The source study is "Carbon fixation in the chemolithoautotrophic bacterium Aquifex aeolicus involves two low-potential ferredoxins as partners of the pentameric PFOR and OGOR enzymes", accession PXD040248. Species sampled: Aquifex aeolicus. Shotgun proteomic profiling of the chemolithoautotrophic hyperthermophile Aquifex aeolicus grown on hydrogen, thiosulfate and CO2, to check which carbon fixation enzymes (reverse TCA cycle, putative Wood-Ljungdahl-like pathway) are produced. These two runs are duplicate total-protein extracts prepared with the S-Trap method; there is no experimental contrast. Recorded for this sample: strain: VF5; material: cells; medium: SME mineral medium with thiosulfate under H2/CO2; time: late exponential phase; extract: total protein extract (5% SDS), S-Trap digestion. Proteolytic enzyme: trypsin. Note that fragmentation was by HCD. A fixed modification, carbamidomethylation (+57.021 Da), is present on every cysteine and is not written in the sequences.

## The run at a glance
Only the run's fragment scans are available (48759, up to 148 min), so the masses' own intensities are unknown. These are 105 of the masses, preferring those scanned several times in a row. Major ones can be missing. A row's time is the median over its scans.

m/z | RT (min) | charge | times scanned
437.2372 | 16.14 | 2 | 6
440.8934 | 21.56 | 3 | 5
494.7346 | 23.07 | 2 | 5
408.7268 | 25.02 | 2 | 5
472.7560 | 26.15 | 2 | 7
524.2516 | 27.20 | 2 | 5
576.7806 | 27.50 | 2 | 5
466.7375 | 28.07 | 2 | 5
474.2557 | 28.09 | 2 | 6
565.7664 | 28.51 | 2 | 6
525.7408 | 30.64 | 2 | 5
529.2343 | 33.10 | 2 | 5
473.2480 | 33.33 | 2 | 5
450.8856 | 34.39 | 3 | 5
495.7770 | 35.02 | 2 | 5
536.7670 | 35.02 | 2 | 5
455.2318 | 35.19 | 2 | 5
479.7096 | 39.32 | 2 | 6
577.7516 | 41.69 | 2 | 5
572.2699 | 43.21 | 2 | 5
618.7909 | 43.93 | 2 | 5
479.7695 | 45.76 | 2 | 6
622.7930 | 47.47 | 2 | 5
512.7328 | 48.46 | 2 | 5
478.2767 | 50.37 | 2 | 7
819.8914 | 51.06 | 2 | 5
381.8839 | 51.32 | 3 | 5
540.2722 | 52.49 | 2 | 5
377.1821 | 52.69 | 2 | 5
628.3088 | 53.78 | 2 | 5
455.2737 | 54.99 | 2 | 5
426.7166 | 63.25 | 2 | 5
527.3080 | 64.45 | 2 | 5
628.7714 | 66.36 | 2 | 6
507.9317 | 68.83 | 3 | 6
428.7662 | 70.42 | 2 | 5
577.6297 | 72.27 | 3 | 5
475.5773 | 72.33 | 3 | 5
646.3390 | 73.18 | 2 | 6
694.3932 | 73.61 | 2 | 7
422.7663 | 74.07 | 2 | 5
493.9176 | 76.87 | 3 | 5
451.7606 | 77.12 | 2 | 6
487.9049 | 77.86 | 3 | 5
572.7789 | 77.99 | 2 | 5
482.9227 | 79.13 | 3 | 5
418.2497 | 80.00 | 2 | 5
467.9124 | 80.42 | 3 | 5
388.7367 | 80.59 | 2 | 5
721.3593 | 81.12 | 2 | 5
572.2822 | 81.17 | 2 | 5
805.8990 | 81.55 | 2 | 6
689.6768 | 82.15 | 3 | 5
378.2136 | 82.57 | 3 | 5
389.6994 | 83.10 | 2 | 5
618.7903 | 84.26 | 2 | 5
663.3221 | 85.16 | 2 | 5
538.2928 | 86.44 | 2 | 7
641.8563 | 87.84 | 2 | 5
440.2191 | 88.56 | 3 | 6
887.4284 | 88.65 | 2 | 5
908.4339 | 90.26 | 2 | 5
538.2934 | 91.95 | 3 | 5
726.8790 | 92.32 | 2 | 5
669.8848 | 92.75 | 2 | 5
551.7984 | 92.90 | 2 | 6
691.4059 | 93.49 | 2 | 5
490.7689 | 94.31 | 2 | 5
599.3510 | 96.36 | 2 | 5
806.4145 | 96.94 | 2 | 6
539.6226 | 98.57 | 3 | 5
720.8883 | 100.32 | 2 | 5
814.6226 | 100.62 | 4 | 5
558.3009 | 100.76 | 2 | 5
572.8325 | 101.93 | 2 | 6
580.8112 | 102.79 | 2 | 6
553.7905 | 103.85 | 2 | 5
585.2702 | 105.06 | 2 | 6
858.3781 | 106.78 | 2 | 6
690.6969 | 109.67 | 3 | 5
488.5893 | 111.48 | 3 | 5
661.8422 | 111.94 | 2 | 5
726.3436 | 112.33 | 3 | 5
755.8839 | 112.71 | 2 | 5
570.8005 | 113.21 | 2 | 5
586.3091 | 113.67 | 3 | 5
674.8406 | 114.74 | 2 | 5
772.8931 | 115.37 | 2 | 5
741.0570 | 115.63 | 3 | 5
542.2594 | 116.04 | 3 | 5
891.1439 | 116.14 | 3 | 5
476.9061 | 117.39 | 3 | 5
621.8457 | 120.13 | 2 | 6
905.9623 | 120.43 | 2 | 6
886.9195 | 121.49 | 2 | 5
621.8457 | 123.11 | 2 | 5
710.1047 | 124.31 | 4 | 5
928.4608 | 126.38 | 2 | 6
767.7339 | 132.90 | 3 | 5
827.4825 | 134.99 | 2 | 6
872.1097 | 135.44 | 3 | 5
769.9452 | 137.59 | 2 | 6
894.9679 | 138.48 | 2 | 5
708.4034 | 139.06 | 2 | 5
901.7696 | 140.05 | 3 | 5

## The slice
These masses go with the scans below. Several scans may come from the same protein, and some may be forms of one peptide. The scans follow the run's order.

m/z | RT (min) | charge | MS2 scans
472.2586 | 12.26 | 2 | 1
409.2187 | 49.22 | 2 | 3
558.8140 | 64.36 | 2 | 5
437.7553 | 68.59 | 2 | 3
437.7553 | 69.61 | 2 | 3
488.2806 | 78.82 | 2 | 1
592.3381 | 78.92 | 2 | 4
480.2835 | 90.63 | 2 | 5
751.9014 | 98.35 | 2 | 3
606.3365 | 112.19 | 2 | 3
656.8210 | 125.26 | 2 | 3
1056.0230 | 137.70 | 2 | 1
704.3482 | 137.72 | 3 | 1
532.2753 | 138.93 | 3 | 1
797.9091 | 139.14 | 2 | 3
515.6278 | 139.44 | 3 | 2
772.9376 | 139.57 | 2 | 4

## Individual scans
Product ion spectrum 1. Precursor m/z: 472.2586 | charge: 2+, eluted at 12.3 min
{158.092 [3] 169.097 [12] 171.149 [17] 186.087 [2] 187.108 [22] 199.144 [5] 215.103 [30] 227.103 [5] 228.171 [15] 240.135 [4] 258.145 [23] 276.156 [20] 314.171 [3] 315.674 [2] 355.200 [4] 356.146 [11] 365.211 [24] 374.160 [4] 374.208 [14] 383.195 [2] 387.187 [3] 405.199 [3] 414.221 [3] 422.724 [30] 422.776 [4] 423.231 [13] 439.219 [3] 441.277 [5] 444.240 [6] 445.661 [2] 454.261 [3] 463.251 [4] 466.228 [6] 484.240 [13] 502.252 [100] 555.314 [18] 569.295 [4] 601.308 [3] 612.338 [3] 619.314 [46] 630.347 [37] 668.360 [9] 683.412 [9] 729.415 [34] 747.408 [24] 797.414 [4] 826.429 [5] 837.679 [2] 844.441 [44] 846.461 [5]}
Proposed sequence: VDVKPEEK - secure, 99%
From: Large ribosomal subunit protein bL9 (rplI, O67830)
Peaks accounted for: a2 = 187.108, b2 = 215.103, int PE = 227.103, int VK = 228.171, y2-H2O = 258.145, y2 = 276.156, b3 = 314.171, y5++ = 315.674, int KPE = 355.200, int PEE = 356.146, y6++ = 365.211, y3-H2O = 387.187, y3 = 405.199, y7++ = 422.724, parent-H2O++ = 463.251, y4-H2O = 484.240, y4 = 502.252, y5-H2O = 612.338, y5 = 630.347, b6 = 668.360, y6 = 729.415, y7-H2O = 826.429, y7 = 844.441

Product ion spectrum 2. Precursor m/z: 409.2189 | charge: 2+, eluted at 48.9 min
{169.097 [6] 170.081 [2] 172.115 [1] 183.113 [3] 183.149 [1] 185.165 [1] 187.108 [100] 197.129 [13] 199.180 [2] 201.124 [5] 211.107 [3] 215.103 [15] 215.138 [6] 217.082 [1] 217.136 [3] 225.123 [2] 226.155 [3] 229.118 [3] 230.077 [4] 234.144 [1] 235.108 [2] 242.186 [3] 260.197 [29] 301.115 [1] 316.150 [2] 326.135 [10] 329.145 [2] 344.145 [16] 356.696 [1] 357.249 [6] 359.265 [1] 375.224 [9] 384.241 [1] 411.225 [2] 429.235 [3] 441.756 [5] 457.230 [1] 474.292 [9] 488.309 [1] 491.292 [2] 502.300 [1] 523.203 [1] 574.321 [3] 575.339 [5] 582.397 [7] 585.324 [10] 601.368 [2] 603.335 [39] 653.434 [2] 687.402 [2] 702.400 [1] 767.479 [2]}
Proposed sequence: DVEVDIK - secure, 99%
From: Large ribosomal subunit protein bL9 (rplI, O67830)
Peaks accounted for: a2 = 187.108, int VE-CO = 201.124, int VE-H2O = 211.107, b2 = 215.103, int VE = 229.118, y2-H2O = 242.186, y2 = 260.197, a3 = 316.150, b3-H2O = 326.135, b3 = 344.145, y3 = 375.224, y4 = 474.292, y5-H2O = 585.324, y5 = 603.335, y6 = 702.400
Likely interfering peptide: ELVDNAPKPIK, 3+, precursor 408.57. Ions: y3 = 357.249, b4 = 457.230, y5 = 582.397, y6 = 653.434, y7 = 767.479

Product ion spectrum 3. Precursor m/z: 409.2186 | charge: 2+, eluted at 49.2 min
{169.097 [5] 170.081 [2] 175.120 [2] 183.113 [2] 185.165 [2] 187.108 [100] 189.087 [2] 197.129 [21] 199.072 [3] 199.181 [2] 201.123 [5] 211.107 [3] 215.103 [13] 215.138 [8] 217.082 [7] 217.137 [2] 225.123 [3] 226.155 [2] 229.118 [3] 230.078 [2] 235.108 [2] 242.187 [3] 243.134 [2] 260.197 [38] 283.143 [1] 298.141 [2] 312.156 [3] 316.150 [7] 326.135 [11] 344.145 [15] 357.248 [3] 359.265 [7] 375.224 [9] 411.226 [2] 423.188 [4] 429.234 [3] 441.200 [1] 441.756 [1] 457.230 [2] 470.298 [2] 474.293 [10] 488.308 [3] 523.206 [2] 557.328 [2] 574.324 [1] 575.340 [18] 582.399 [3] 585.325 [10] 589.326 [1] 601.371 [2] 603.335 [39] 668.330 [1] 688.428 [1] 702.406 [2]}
The same precursor as scan 2 and at about the same time. Shared peaks include that scan's b2, b3, y2, y3, y4, y5 and y6.
Proposed sequence: DVEVDIK - secure, 99%
From: Large ribosomal subunit protein bL9 (rplI, O67830)
Peaks accounted for: a2 = 187.108, int VE-CO = 201.123, int VE-H2O = 211.107, b2 = 215.103, int VE = 229.118, y2-H2O = 242.187, y2 = 260.197, a3 = 316.150, b3-H2O = 326.135, b3 = 344.145, y3 = 375.224, int EVDI = 457.230, y4 = 474.293, y5-H2O = 585.325, y5 = 603.335, y6 = 702.406

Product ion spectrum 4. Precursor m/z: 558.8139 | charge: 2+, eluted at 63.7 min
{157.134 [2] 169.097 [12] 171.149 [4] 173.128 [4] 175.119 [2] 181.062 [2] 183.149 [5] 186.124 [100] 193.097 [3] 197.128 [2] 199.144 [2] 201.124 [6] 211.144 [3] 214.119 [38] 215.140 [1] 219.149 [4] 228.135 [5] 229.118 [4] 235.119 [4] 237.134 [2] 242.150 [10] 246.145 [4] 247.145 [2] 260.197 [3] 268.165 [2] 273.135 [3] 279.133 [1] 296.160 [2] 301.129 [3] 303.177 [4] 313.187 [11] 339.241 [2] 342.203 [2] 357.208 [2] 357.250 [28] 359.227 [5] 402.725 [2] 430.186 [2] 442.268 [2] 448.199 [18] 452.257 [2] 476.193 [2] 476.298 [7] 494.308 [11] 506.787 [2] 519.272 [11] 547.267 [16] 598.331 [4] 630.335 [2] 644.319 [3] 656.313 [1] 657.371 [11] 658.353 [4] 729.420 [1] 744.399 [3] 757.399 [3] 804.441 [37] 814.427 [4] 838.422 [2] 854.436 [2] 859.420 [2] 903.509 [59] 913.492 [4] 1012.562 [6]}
Proposed sequence: NVVFYHPIK - secure, 99%
From: Large ribosomal subunit protein bL9 (rplI, O67830)
Peaks accounted for: int VV-CO = 171.149, int PI-CO = 183.149, a2 = 186.124, int VV = 199.144, int PI = 211.144, b2 = 214.119, int VF-CO = 219.149, int HP = 235.119, int VF = 247.145, y2 = 260.197, int YH-CO = 273.135, b3-NH3 = 296.160, int YH = 301.129, b3 = 313.187, y3-H2O = 339.241, y3 = 357.250, y6++ = 402.725, int FYH = 448.199, y7++ = 452.257, y4-H2O = 476.298, y4 = 494.308, int VFYH = 547.267, y5 = 657.371, y6 = 804.441, y7 = 903.509

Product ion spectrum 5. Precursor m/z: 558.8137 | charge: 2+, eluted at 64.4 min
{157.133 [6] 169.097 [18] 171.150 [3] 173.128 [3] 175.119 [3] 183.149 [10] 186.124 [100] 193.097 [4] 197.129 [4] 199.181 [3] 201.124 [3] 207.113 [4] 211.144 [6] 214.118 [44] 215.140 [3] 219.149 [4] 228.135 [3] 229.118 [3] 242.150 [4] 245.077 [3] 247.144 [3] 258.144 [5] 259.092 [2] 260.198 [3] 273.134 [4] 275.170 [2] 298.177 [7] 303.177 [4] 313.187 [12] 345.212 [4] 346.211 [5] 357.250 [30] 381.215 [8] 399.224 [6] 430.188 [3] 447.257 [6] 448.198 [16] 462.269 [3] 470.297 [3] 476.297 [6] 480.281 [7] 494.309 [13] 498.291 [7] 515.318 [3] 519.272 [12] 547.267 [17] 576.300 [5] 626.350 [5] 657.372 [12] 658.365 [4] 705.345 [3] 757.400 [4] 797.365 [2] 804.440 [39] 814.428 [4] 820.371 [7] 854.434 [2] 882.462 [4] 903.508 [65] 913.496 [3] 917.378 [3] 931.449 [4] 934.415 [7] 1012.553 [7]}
The same precursor as scan 4. The peaks in common include scan 4's b2, b3, y2, y3, y4, y5, y6 and y7.
Proposed sequence: NVVFYHPIK - secure, 99%
From: Large ribosomal subunit protein bL9 (rplI, O67830)
Peaks accounted for: int PI-CO = 183.149, a2 = 186.124, int PI = 211.144, b2 = 214.118, int VF-CO = 219.149, int VF = 247.144, y2 = 260.198, b3 = 313.187, int VVF = 346.211, y3 = 357.250, int FYH = 448.198, y4-H2O = 476.297, y4 = 494.309, int VFYH = 547.267, y5 = 657.372, y6 = 804.440, y7 = 903.508

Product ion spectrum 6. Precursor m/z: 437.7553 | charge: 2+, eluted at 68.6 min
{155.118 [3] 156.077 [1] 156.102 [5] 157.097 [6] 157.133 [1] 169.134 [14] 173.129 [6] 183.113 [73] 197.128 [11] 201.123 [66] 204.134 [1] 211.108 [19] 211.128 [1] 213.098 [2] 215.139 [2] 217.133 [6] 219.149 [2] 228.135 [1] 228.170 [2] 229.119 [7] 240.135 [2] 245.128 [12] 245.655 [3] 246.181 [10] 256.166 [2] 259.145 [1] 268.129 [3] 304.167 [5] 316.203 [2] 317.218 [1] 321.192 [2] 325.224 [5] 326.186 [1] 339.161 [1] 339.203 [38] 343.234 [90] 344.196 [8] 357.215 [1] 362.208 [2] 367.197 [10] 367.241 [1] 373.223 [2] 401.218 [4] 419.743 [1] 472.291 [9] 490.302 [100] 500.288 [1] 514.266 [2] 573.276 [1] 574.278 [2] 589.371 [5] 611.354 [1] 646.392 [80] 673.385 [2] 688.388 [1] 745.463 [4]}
Proposed sequence: EVGVFPVK - secure, 99%
From: Large ribosomal subunit protein bL9 (rplI, O67830)
Peaks accounted for: int VG = 157.097, int PV-CO = 169.134, int PV = 197.128, a2 = 201.123, b2-H2O = 211.108, int FP-CO = 217.133, y2-H2O = 228.170, b2 = 229.119, int FP = 245.128, y4++ = 245.655, y2 = 246.181, int VGV = 256.166, b3-H2O = 268.129, int GVF = 304.167, y3-H2O = 325.224, y3 = 343.234, int VFP = 344.196, b4-H2O = 367.197, int GVFP = 401.218, y4-H2O = 472.291, y4 = 490.302, b5-H2O = 514.266, y5 = 589.371, y6 = 646.392, y7 = 745.463

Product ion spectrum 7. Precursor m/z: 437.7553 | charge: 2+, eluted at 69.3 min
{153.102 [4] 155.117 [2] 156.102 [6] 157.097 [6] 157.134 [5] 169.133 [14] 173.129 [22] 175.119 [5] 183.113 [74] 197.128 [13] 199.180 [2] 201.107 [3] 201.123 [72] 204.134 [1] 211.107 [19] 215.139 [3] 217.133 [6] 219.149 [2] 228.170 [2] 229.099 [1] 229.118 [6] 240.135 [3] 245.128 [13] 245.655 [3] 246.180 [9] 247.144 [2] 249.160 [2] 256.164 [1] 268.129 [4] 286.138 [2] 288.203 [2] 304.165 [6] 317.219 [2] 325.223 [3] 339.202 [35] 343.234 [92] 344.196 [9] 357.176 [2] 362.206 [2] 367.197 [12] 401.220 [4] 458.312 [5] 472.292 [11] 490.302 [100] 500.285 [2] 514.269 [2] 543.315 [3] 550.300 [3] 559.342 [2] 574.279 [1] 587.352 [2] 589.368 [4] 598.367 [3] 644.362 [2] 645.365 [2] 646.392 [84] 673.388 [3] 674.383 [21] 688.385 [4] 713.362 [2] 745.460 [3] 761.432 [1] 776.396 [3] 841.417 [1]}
The same precursor as scan 6. Recurring here: that scan's b2, y2, y3, y4, y4++, y5, y6 and y7.
Proposed sequence: EVGVFPVK - secure, 99%
From: Large ribosomal subunit protein bL9 (rplI, O67830)
Peaks accounted for: int VG = 157.097, int PV-CO = 169.133, int PV = 197.128, a2 = 201.123, b2-H2O = 211.107, int FP-CO = 217.133, int VF-CO = 219.149, y2-H2O = 228.170, b2 = 229.118, int FP = 245.128, y4++ = 245.655, y2 = 246.180, int VF = 247.144, int VGV = 256.164, b3-H2O = 268.129, b3 = 286.138, int GVF = 304.165, y3-H2O = 325.223, y3 = 343.234, int VFP = 344.196, b4-H2O = 367.197, int GVFP = 401.220, y4-H2O = 472.292, y4 = 490.302, b5-H2O = 514.269, y5 = 589.368, y6 = 646.392, y7 = 745.460

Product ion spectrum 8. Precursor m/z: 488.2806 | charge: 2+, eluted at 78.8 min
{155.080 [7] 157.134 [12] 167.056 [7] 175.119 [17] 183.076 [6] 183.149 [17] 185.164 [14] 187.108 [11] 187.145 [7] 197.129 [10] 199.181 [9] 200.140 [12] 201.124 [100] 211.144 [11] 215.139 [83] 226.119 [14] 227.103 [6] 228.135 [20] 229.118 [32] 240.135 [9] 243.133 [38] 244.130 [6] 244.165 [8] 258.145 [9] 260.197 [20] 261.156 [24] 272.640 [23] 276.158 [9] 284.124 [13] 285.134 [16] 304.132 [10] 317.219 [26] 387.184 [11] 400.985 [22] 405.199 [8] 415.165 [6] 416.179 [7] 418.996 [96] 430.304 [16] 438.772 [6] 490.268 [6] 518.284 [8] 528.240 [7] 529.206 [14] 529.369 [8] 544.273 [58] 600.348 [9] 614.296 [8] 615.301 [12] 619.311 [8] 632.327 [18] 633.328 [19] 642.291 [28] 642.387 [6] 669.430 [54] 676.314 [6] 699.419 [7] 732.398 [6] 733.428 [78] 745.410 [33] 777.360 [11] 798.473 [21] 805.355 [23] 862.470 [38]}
Proposed sequence: LEGM(+15.99)VIGIK - secure, 99%
From: Large ribosomal subunit protein bL9 (rplI, O67830)
Peaks accounted for: a2 = 215.139, b2 = 243.133, y2 = 260.197, int GM(+15.99)V = 304.132, y3 = 317.219, y4 = 430.304, y5 = 529.369, y7-CH4SO = 669.430, y7 = 733.428, y8-CH4SO = 798.473, y8 = 862.470
Likely interfering peptide: DLINIEEK, 2+, precursor 487.26. Ions: b2 = 229.118, y2 = 276.158, y3 = 405.199, y4 = 518.284, y5 = 632.327, y6 = 745.410

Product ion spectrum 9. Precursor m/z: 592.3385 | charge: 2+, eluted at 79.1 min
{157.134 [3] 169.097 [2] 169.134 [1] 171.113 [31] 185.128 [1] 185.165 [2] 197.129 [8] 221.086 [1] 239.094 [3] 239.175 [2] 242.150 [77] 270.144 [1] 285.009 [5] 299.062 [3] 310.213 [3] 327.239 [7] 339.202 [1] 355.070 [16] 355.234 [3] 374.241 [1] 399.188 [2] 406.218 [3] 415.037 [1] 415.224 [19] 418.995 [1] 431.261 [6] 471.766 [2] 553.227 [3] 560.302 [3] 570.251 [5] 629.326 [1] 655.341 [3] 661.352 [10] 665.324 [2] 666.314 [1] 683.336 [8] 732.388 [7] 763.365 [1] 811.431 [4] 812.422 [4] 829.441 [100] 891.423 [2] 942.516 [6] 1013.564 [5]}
Proposed sequence: GLALPATEGNIK - secure, 99%
From: Large ribosomal subunit protein bL9 (rplI, O67830)
Peaks accounted for: int LA-CO = 157.134, int PA = 169.097, b2 = 171.113, int LA = 185.128, b3 = 242.150, int PAT = 270.144, a4 = 327.239, b4 = 355.234, y3 = 374.241, int PATE = 399.188, y8-H2O++ = 406.218, y8++ = 415.224, y4 = 431.261, y9++ = 471.766, y5 = 560.302, int PATEGN = 570.251, y6 = 661.352, y7 = 732.388, y8-H2O = 811.431, y8-NH3 = 812.422, y8 = 829.441, y10 = 1013.564

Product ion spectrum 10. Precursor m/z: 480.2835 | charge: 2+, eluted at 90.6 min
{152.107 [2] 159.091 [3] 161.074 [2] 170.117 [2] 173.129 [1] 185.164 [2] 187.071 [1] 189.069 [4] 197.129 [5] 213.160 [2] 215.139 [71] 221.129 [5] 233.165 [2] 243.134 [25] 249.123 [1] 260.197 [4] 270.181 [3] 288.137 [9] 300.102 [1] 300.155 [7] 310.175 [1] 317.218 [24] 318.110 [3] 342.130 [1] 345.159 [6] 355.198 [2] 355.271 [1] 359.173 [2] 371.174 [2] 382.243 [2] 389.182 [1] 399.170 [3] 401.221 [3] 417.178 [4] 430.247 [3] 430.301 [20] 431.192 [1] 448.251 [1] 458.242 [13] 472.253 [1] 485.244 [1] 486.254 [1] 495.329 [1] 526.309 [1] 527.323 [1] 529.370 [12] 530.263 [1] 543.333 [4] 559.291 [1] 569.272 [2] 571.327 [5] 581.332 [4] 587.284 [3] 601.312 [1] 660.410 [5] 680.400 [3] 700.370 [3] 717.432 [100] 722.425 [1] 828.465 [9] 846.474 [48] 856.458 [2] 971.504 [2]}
Against scan 8, this peptide measures about 15.99 Da lighter. Shared peaks include scan 8's b2, y2, y3, y4 and y5. Moved by the same mass: that scan's y7 to 717.432, y8 to 846.474.
Proposed sequence: LEGMVIGIK - secure, 99%
From: Large ribosomal subunit protein bL9 (rplI, O67830)
Peaks accounted for: int GM-CO = 161.074, int VI-CO = 185.164, int EG = 187.071, int GM = 189.069, int VI = 213.160, a2 = 215.139, b2 = 243.134, y2 = 260.197, int VIG = 270.181, int GMV = 288.137, int EGM-H2O = 300.102, b3 = 300.155, y3 = 317.218, int EGM = 318.110, int GMVI = 401.221, int EGMV = 417.178, y4 = 430.301, b4 = 431.192, y5 = 529.370, b5 = 530.263, y6 = 660.410, b7 = 700.370, y7 = 717.432, y8-H2O = 828.465, y8 = 846.474

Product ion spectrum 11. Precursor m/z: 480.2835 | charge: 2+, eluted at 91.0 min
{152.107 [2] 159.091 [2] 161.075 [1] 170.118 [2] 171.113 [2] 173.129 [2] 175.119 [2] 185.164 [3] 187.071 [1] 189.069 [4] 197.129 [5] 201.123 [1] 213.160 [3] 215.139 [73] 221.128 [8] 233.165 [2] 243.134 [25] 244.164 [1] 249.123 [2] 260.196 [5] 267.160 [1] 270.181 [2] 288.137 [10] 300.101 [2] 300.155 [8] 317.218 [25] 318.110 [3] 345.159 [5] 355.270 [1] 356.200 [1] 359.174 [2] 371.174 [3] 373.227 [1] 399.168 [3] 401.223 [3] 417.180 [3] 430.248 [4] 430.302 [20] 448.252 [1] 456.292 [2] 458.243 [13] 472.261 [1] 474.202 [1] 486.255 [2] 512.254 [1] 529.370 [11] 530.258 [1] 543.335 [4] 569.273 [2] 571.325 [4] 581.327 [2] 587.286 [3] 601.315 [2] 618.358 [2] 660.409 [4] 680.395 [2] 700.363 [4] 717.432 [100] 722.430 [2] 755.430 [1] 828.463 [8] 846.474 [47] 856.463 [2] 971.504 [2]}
Same precursor as scan 10 and at about the same time. Shared peaks include that scan's b7, y2, y3, y4, y5, y6, y7 and y8.
Proposed sequence: LEGMVIGIK - secure, 99%
From: Large ribosomal subunit protein bL9 (rplI, O67830)
Peaks accounted for: int GM-CO = 161.075, int IG = 171.113, int VI-CO = 185.164, int EG = 187.071, int GM = 189.069, int VI = 213.160, a2 = 215.139, b2 = 243.134, y2 = 260.196, int VIG = 270.181, int GMV = 288.137, int EGM-H2O = 300.101, b3 = 300.155, y3 = 317.218, int EGM = 318.110, int GMVI = 401.223, int EGMV = 417.180, y4 = 430.302, b5-H2O = 512.254, y5 = 529.370, b5 = 530.258, y6 = 660.409, b7 = 700.363, y7 = 717.432, y8-H2O = 828.463, y8 = 846.474

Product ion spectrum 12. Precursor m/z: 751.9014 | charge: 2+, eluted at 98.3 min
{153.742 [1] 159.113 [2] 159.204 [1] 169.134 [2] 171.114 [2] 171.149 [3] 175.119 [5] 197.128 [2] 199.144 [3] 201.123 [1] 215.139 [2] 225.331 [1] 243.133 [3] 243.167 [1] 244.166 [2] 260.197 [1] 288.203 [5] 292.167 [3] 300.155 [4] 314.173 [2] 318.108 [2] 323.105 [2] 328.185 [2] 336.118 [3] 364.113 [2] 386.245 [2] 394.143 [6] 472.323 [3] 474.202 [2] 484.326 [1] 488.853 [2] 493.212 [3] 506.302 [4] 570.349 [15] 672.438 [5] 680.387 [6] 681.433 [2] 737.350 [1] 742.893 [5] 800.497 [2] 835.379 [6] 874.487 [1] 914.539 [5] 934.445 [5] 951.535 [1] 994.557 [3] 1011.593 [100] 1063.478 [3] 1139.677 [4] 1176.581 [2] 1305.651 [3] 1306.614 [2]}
Proposed sequence: no confident match

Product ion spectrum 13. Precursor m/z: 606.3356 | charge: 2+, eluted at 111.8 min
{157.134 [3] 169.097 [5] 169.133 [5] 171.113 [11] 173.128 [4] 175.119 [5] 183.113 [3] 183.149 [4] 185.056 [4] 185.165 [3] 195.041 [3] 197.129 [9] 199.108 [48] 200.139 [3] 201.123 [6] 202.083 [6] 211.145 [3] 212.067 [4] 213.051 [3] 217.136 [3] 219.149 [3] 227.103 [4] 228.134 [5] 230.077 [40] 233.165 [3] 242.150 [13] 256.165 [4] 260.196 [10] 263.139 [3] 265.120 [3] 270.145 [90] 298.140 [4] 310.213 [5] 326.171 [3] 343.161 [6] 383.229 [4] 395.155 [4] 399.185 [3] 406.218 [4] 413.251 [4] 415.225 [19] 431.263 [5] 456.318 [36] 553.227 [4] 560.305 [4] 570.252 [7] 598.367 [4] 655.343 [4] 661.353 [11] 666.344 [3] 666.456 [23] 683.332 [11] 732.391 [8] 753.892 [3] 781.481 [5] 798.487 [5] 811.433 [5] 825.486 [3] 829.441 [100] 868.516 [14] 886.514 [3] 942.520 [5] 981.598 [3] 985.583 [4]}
Against scan 9, this peptide measures about 27.99 Da heavier. Recurring here: scan 9's y4, y5, y6, y7, y8 and y8++. Shifted by that mass: that scan's b2 to 199.108, b3 to 270.145, b4 to 383.229.
Proposed sequence: (+27.99)-GLALPATEGNIK - probable, 90%
From: Large ribosomal subunit protein bL9 (rplI, O67830)
Peaks accounted for: int PA = 169.097, a2 = 171.113, int LP-CO = 183.149, b2 = 199.108, int NI-CO = 200.139, int LP = 211.145, int NI = 228.134, a3 = 242.150, y2 = 260.196, b3 = 270.145, b4 = 383.229, int PATE = 399.185, y8-H2O++ = 406.218, y4-H2O = 413.251, y8++ = 415.225, y4 = 431.263, y5 = 560.305, int PATEGN = 570.252, y6 = 661.353, y7 = 732.391, y8-H2O = 811.433, y8 = 829.441, y9 = 942.520

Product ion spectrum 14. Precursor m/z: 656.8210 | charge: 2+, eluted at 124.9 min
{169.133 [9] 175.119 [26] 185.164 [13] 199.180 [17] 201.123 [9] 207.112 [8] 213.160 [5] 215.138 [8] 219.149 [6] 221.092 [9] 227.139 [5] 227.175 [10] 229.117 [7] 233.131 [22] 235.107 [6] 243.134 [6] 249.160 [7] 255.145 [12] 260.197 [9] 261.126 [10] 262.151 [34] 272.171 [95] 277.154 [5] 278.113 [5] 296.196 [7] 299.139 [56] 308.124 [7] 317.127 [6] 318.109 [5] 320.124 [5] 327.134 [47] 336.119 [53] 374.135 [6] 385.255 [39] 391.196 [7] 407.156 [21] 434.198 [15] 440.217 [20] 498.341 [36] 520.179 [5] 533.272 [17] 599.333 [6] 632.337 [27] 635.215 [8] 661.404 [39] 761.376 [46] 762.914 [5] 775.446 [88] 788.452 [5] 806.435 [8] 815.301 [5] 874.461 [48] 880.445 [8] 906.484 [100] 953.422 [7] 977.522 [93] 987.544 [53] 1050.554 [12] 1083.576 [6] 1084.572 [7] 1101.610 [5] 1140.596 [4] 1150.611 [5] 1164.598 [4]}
Proposed sequence: DGYAMNYLIPR - secure, 99%
From: Large ribosomal subunit protein bL9 (rplI, O67830)
Peaks accounted for: y1 = 175.119, int LI-CO = 199.180, int YA-CO = 207.112, int GY = 221.092, int LI = 227.175, int YA = 235.107, int YL-CO = 249.160, y2-NH3 = 255.145, y2 = 272.171, int YL = 277.154, int NY = 278.113, a3 = 308.124, int AMN = 317.127, b3-H2O = 318.109, b3 = 336.119, y3 = 385.255, int NYL = 391.196, b4 = 407.156, y4 = 498.341, b6-NH3 = 635.215, y5 = 661.404, y6 = 775.446, b7 = 815.301, y7 = 906.484, y8 = 977.522, y9 = 1140.596
Likely interfering peptide: YYLLEVVGDSR, 2+, precursor 657.34. Ions: y2 = 262.151, b2 = 327.134, y4 = 434.198, b3 = 440.217, y6 = 632.337, y7 = 761.376, y8 = 874.461, y9 = 987.544, y10 = 1150.611

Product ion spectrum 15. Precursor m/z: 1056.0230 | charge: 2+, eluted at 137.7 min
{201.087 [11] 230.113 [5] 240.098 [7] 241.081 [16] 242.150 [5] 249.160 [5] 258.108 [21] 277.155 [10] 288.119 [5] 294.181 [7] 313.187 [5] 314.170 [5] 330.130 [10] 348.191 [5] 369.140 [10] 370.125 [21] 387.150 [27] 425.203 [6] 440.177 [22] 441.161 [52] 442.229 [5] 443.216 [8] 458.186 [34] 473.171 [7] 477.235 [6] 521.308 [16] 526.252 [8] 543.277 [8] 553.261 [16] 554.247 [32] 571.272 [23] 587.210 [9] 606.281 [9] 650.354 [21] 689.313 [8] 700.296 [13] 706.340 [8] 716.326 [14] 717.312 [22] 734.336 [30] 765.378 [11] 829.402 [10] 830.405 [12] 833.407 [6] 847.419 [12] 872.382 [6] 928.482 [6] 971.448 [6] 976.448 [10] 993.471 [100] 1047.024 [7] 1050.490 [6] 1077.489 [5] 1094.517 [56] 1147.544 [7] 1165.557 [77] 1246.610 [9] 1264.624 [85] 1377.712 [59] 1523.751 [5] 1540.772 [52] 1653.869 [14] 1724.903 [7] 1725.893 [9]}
Proposed sequence: QEEALYIVATPMDENLFK - secure, 99%
From: Uncharacterized protein aq_935 (aq_935, O67076)
Peaks accounted for: int EA = 201.087, a2 = 230.113, b2-H2O = 240.098, b2-NH3 = 241.081, b2 = 258.108, y2-NH3 = 277.155, y2 = 294.181, int EAL = 314.170, int EEA = 330.130, int ALY = 348.191, b3-H2O = 369.140, b3-NH3 = 370.125, b3 = 387.150, b4-H2O = 440.177, b4-NH3 = 441.161, int EEAL = 443.216, b4 = 458.186, int PMDE = 473.171, int EALY = 477.235, y4 = 521.308, a5 = 543.277, b5-H2O = 553.261, b5-NH3 = 554.247, b5 = 571.272, int PMDEN = 587.210, y5 = 650.354, int PMDENL = 700.296, a6 = 706.340, b6-H2O = 716.326, b6-NH3 = 717.312, b6 = 734.336, y6 = 765.378, b7-H2O = 829.402, b7 = 847.419, b8-H2O = 928.482, y8-NH3 = 976.448, y8 = 993.471, parent-H2O++ = 1047.024, y9-NH3 = 1077.489, y9 = 1094.517, y10-H2O = 1147.544, y10 = 1165.557, y11-H2O = 1246.610, y11 = 1264.624, y12 = 1377.712, y13-NH3 = 1523.751, y13 = 1540.772, y14 = 1653.869, y15 = 1724.903, y15 iso1 = 1725.893

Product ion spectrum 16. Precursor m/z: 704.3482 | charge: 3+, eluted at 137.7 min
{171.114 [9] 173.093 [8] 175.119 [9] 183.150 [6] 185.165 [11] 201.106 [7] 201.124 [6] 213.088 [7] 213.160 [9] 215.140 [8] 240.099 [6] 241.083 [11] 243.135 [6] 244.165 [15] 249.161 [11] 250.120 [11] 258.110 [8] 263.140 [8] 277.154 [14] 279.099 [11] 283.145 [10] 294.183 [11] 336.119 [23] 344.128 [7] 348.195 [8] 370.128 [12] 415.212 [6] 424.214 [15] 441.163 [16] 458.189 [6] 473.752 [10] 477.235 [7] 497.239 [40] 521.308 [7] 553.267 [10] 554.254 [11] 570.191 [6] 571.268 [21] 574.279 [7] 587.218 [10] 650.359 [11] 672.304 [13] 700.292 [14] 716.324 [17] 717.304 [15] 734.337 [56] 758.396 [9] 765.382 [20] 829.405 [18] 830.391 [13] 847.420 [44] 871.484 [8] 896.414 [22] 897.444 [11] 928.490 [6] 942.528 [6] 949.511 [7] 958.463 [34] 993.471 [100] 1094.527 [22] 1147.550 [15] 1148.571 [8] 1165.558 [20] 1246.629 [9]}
Same neutral mass as scan 15, in a different charge state and at about the same time. The peaks in common include that scan's b7, y2, y4, y5, y6, y8, y9 and y10.
Proposed sequence: QEEALYIVATPMDENLFK - secure, 99%
From: Uncharacterized protein aq_935 (aq_935, O67076)
Peaks accounted for: int VA = 171.114, int AT = 173.093, int IV-CO = 185.165, int IV = 213.160, b2-H2O = 240.099, b2-NH3 = 241.083, b2 = 258.110, y2-NH3 = 277.154, y2 = 294.183, int PMD = 344.128, int ALY = 348.195, b3-NH3 = 370.128, b4-NH3 = 441.163, b4 = 458.189, int EALY = 477.235, y8++ = 497.239, y4 = 521.308, b5-H2O = 553.267, b5-NH3 = 554.254, b5 = 571.268, y10-H2O++ = 574.279, int PMDEN = 587.218, y5 = 650.359, b6-H2O = 716.324, b6-NH3 = 717.304, b6 = 734.337, y6 = 765.382, b7-H2O = 829.405, b7-NH3 = 830.391, b7 = 847.420, y7 = 896.414, b8-H2O = 928.490, y8 = 993.471, y9 = 1094.527, y10-H2O = 1147.550, y10 = 1165.558, y11-H2O = 1246.629

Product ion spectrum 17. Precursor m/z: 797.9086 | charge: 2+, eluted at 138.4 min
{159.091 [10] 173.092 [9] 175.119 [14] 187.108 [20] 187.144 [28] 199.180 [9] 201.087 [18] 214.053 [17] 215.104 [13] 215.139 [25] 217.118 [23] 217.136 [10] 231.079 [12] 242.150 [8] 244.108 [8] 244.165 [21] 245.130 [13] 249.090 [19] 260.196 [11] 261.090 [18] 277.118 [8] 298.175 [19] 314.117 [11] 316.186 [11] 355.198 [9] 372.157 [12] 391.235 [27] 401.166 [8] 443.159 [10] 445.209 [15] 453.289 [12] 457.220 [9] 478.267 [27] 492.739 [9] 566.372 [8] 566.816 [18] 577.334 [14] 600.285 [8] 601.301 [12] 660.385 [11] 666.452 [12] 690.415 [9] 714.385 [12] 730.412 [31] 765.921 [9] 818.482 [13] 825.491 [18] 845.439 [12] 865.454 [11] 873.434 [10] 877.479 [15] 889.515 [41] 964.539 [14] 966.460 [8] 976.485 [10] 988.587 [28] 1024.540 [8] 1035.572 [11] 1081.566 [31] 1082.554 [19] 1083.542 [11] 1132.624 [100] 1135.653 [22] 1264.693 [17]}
Proposed sequence: DVEGLGFFGDVVNVK - probable, 90%
From: Large ribosomal subunit protein bL9 (rplI, O67830)
Peaks accounted for: a2 = 187.108, b2 = 215.104, b4 = 401.166, y7 = 730.412, y8 = 877.479, y9 = 1024.540, y10 = 1081.566

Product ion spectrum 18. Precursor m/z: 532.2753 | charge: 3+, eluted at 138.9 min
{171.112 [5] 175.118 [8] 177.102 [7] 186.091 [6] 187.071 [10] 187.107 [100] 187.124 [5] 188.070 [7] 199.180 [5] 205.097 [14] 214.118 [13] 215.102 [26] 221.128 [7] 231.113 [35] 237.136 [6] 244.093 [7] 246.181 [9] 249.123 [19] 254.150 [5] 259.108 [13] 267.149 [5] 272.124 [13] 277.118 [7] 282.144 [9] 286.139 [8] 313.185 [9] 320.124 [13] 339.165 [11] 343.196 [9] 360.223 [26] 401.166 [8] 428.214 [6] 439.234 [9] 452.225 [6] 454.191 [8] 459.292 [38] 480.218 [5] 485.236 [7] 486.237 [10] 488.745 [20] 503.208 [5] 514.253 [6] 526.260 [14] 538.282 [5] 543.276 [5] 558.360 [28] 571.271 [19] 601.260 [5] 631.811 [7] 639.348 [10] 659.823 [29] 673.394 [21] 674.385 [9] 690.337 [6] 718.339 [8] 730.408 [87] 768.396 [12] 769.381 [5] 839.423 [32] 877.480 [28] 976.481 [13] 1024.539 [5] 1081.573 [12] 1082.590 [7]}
The same neutral mass as scan 17, in a different charge state and at about the same time. Shared peaks include that scan's b2, b4, y7, y8, y9 and y10.
Proposed sequence: DVEGLGFFGDVVNVK - secure, 99%
From: Large ribosomal subunit protein bL9 (rplI, O67830)
Peaks accounted for: int GL = 171.112, int GF-CO = 177.102, int EG = 187.071, a2 = 187.107, int GF = 205.097, int VN = 214.118, b2 = 215.102, y2 = 246.181, int GDV = 272.124, int VEG = 286.139, int VVN = 313.185, int FGD = 320.124, y3-NH3 = 343.196, y3 = 360.223, b4 = 401.166, int DVVN = 428.214, y4 = 459.292, b5 = 514.253, a6 = 543.276, y5 = 558.360, b6 = 571.271, b7 = 718.339, y7 = 730.408, y8 = 877.480, y9 = 1024.539, y10 = 1081.573
Likely interfering peptide: EFGGEVHAEISYTR, 3+, precursor 532.25. Ions: y1 = 175.118, b2 = 277.118, y4 = 526.260, y5 = 639.348, y7 = 839.423, y8 = 976.481

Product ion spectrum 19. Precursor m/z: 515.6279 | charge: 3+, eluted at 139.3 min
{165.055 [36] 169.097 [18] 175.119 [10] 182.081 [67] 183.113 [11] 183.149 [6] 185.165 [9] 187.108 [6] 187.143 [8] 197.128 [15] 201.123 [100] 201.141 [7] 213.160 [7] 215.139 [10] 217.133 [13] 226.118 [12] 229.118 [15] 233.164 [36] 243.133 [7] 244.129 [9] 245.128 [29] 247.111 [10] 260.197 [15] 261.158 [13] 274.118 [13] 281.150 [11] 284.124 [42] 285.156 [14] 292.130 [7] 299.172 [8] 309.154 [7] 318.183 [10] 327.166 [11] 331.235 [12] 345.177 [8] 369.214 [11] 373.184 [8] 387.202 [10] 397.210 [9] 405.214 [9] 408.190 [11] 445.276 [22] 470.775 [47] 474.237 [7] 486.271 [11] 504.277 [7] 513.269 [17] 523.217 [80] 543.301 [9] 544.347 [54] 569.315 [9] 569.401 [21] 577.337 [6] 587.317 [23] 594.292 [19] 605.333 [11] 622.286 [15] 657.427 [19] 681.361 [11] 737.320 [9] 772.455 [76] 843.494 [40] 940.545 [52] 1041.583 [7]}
Proposed sequence: LFGSVTPADIVNALK - secure, 99%
From: Large ribosomal subunit protein bL9 (rplI, O67830)
Peaks accounted for: int GSV-H2O = 226.118, a2 = 233.164, int GSV = 244.129, y2 = 260.197, b2 = 261.158, int FGS-H2O = 274.118, int PAD = 284.124, int VNA = 285.156, int FGS = 292.130, int NAL = 299.172, b3 = 318.183, y3 = 331.235, int GSVT = 345.177, int VTPA = 369.214, b4-H2O = 387.202, int PADI = 397.210, b4 = 405.214, y4 = 445.276, y9++ = 470.775, b5-H2O = 486.271, b5 = 504.277, y5 = 544.347, a6 = 577.337, b6-H2O = 587.317, b6 = 605.333, y6 = 657.427, y7 = 772.455, y8 = 843.494, y9 = 940.545, y10 = 1041.583

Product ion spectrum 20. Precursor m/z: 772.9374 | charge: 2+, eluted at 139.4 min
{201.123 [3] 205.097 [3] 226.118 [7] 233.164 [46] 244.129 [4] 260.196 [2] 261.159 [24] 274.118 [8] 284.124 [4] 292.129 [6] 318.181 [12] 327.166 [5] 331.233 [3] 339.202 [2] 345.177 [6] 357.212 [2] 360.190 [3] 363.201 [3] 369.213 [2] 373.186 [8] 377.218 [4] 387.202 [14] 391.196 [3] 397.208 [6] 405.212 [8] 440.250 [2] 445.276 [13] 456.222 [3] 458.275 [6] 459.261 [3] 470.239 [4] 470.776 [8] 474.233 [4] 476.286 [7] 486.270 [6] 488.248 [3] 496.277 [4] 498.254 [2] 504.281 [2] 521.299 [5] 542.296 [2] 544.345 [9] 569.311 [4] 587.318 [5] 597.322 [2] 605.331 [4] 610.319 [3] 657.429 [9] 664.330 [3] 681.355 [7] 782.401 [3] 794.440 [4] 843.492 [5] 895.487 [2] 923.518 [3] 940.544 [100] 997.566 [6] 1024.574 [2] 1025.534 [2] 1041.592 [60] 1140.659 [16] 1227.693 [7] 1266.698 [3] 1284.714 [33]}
The same neutral mass as scan 19, in a different charge state and at about the same time. Recurring here: that scan's y3, y4, y5, y6, y8, y9, y9++ and y10.
Proposed sequence: LFGSVTPADIVNALK - secure, 99%
From: Large ribosomal subunit protein bL9 (rplI, O67830)
Peaks accounted for: int VT = 201.123, int FG = 205.097, int GSV-H2O = 226.118, a2 = 233.164, int GSV = 244.129, y2 = 260.196, b2 = 261.159, int FGS-H2O = 274.118, int PAD = 284.124, int FGS = 292.129, b3 = 318.181, y3 = 331.233, int GSVT = 345.177, int VTPA = 369.213, a4 = 377.218, b4-H2O = 387.202, int FGSV = 391.196, int PADI = 397.208, b4 = 405.212, y4 = 445.276, y9++ = 470.776, a5 = 476.286, b5-H2O = 486.270, int PADIV = 496.277, b5 = 504.281, y10++ = 521.299, y5 = 544.345, b6-H2O = 587.318, b6 = 605.331, int PADIVN = 610.319, y6 = 657.429, y8 = 843.492, y9-NH3 = 923.518, y9 = 940.544, y10-NH3 = 1024.574, y10 = 1041.592, y11 = 1140.659, y12 = 1227.693, y13-H2O = 1266.698, y13 = 1284.714

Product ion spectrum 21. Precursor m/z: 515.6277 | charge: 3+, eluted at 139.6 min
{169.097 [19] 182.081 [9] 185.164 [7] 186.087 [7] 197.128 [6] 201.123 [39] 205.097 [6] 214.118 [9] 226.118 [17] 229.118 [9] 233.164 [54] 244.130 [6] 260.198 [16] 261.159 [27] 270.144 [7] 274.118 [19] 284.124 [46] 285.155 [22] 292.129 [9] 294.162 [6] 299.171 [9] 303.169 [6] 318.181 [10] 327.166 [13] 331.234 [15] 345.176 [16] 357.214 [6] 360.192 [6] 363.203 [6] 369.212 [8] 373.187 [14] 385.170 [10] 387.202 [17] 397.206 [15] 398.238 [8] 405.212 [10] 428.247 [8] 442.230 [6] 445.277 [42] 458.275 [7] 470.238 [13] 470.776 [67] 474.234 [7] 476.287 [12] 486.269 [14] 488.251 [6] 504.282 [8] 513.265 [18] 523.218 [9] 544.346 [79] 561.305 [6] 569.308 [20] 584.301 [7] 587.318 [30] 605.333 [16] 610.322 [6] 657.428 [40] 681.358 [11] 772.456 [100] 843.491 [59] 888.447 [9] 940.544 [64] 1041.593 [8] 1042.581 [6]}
Same precursor as scan 19 and at about the same time. Recurring here: scan 19's y4, y5, y6, y7, y8, y9, y9++ and y10.
Proposed sequence: LFGSVTPADIVNALK - secure, 99%
From: Large ribosomal subunit protein bL9 (rplI, O67830)
Peaks accounted for: int PA = 169.097, int NA = 186.087, int VT = 201.123, int FG = 205.097, int VN = 214.118, int GSV-H2O = 226.118, int DI = 229.118, a2 = 233.164, int GSV = 244.130, y2 = 260.198, b2 = 261.159, int TPA = 270.144, int FGS-H2O = 274.118, int PAD = 284.124, int VNA = 285.155, int FGS = 292.129, int NAL = 299.171, b3 = 318.181, y3 = 331.234, int GSVT = 345.176, int VTPA = 369.212, int TPAD = 385.170, b4-H2O = 387.202, int PADI = 397.206, int IVNA = 398.238, b4 = 405.212, y4-NH3 = 428.247, int DIVN = 442.230, y4 = 445.277, y9++ = 470.776, a5 = 476.287, b5-H2O = 486.269, b5 = 504.282, y5 = 544.346, b6-H2O = 587.318, b6 = 605.333, int PADIVN = 610.322, y6 = 657.428, y7 = 772.456, y8 = 843.491, b9 = 888.447, y9 = 940.544, y10 = 1041.593

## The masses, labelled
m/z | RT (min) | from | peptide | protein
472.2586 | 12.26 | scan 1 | VDVKPEEK | rplI
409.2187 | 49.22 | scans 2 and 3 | DVEVDIK | rplI
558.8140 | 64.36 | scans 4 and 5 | NVVFYHPIK | rplI
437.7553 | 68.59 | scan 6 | EVGVFPVK | rplI
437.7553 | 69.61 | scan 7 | EVGVFPVK | rplI
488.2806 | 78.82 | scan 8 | LEGM(+15.99)VIGIK | rplI
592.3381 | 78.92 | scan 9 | GLALPATEGNIK | rplI
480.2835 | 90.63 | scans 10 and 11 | LEGMVIGIK | rplI
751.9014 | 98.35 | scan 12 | not assigned | -
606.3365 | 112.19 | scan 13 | (+27.99)-GLALPATEGNIK | rplI
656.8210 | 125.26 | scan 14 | DGYAMNYLIPR | rplI
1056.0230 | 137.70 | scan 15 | QEEALYIVATPMDENLFK | aq_935
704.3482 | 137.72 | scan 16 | QEEALYIVATPMDENLFK | aq_935
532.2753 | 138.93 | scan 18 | DVEGLGFFGDVVNVK | rplI
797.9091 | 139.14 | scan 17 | DVEGLGFFGDVVNVK | rplI
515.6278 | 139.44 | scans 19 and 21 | LFGSVTPADIVNALK | rplI
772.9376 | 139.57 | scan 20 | LFGSVTPADIVNALK | rplI

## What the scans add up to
- Scans 1, 2, 3, 4, 5, 6, 7, 8, 9, 10, 11, 13, 14, 17, 18, 19, 20 and 21: 9 peptides of Large ribosomal subunit protein bL9 (rplI, O67830). These scans cover residues 8-45, 72-80, 89-103, 113-129 and 135-149 of its 149 residues.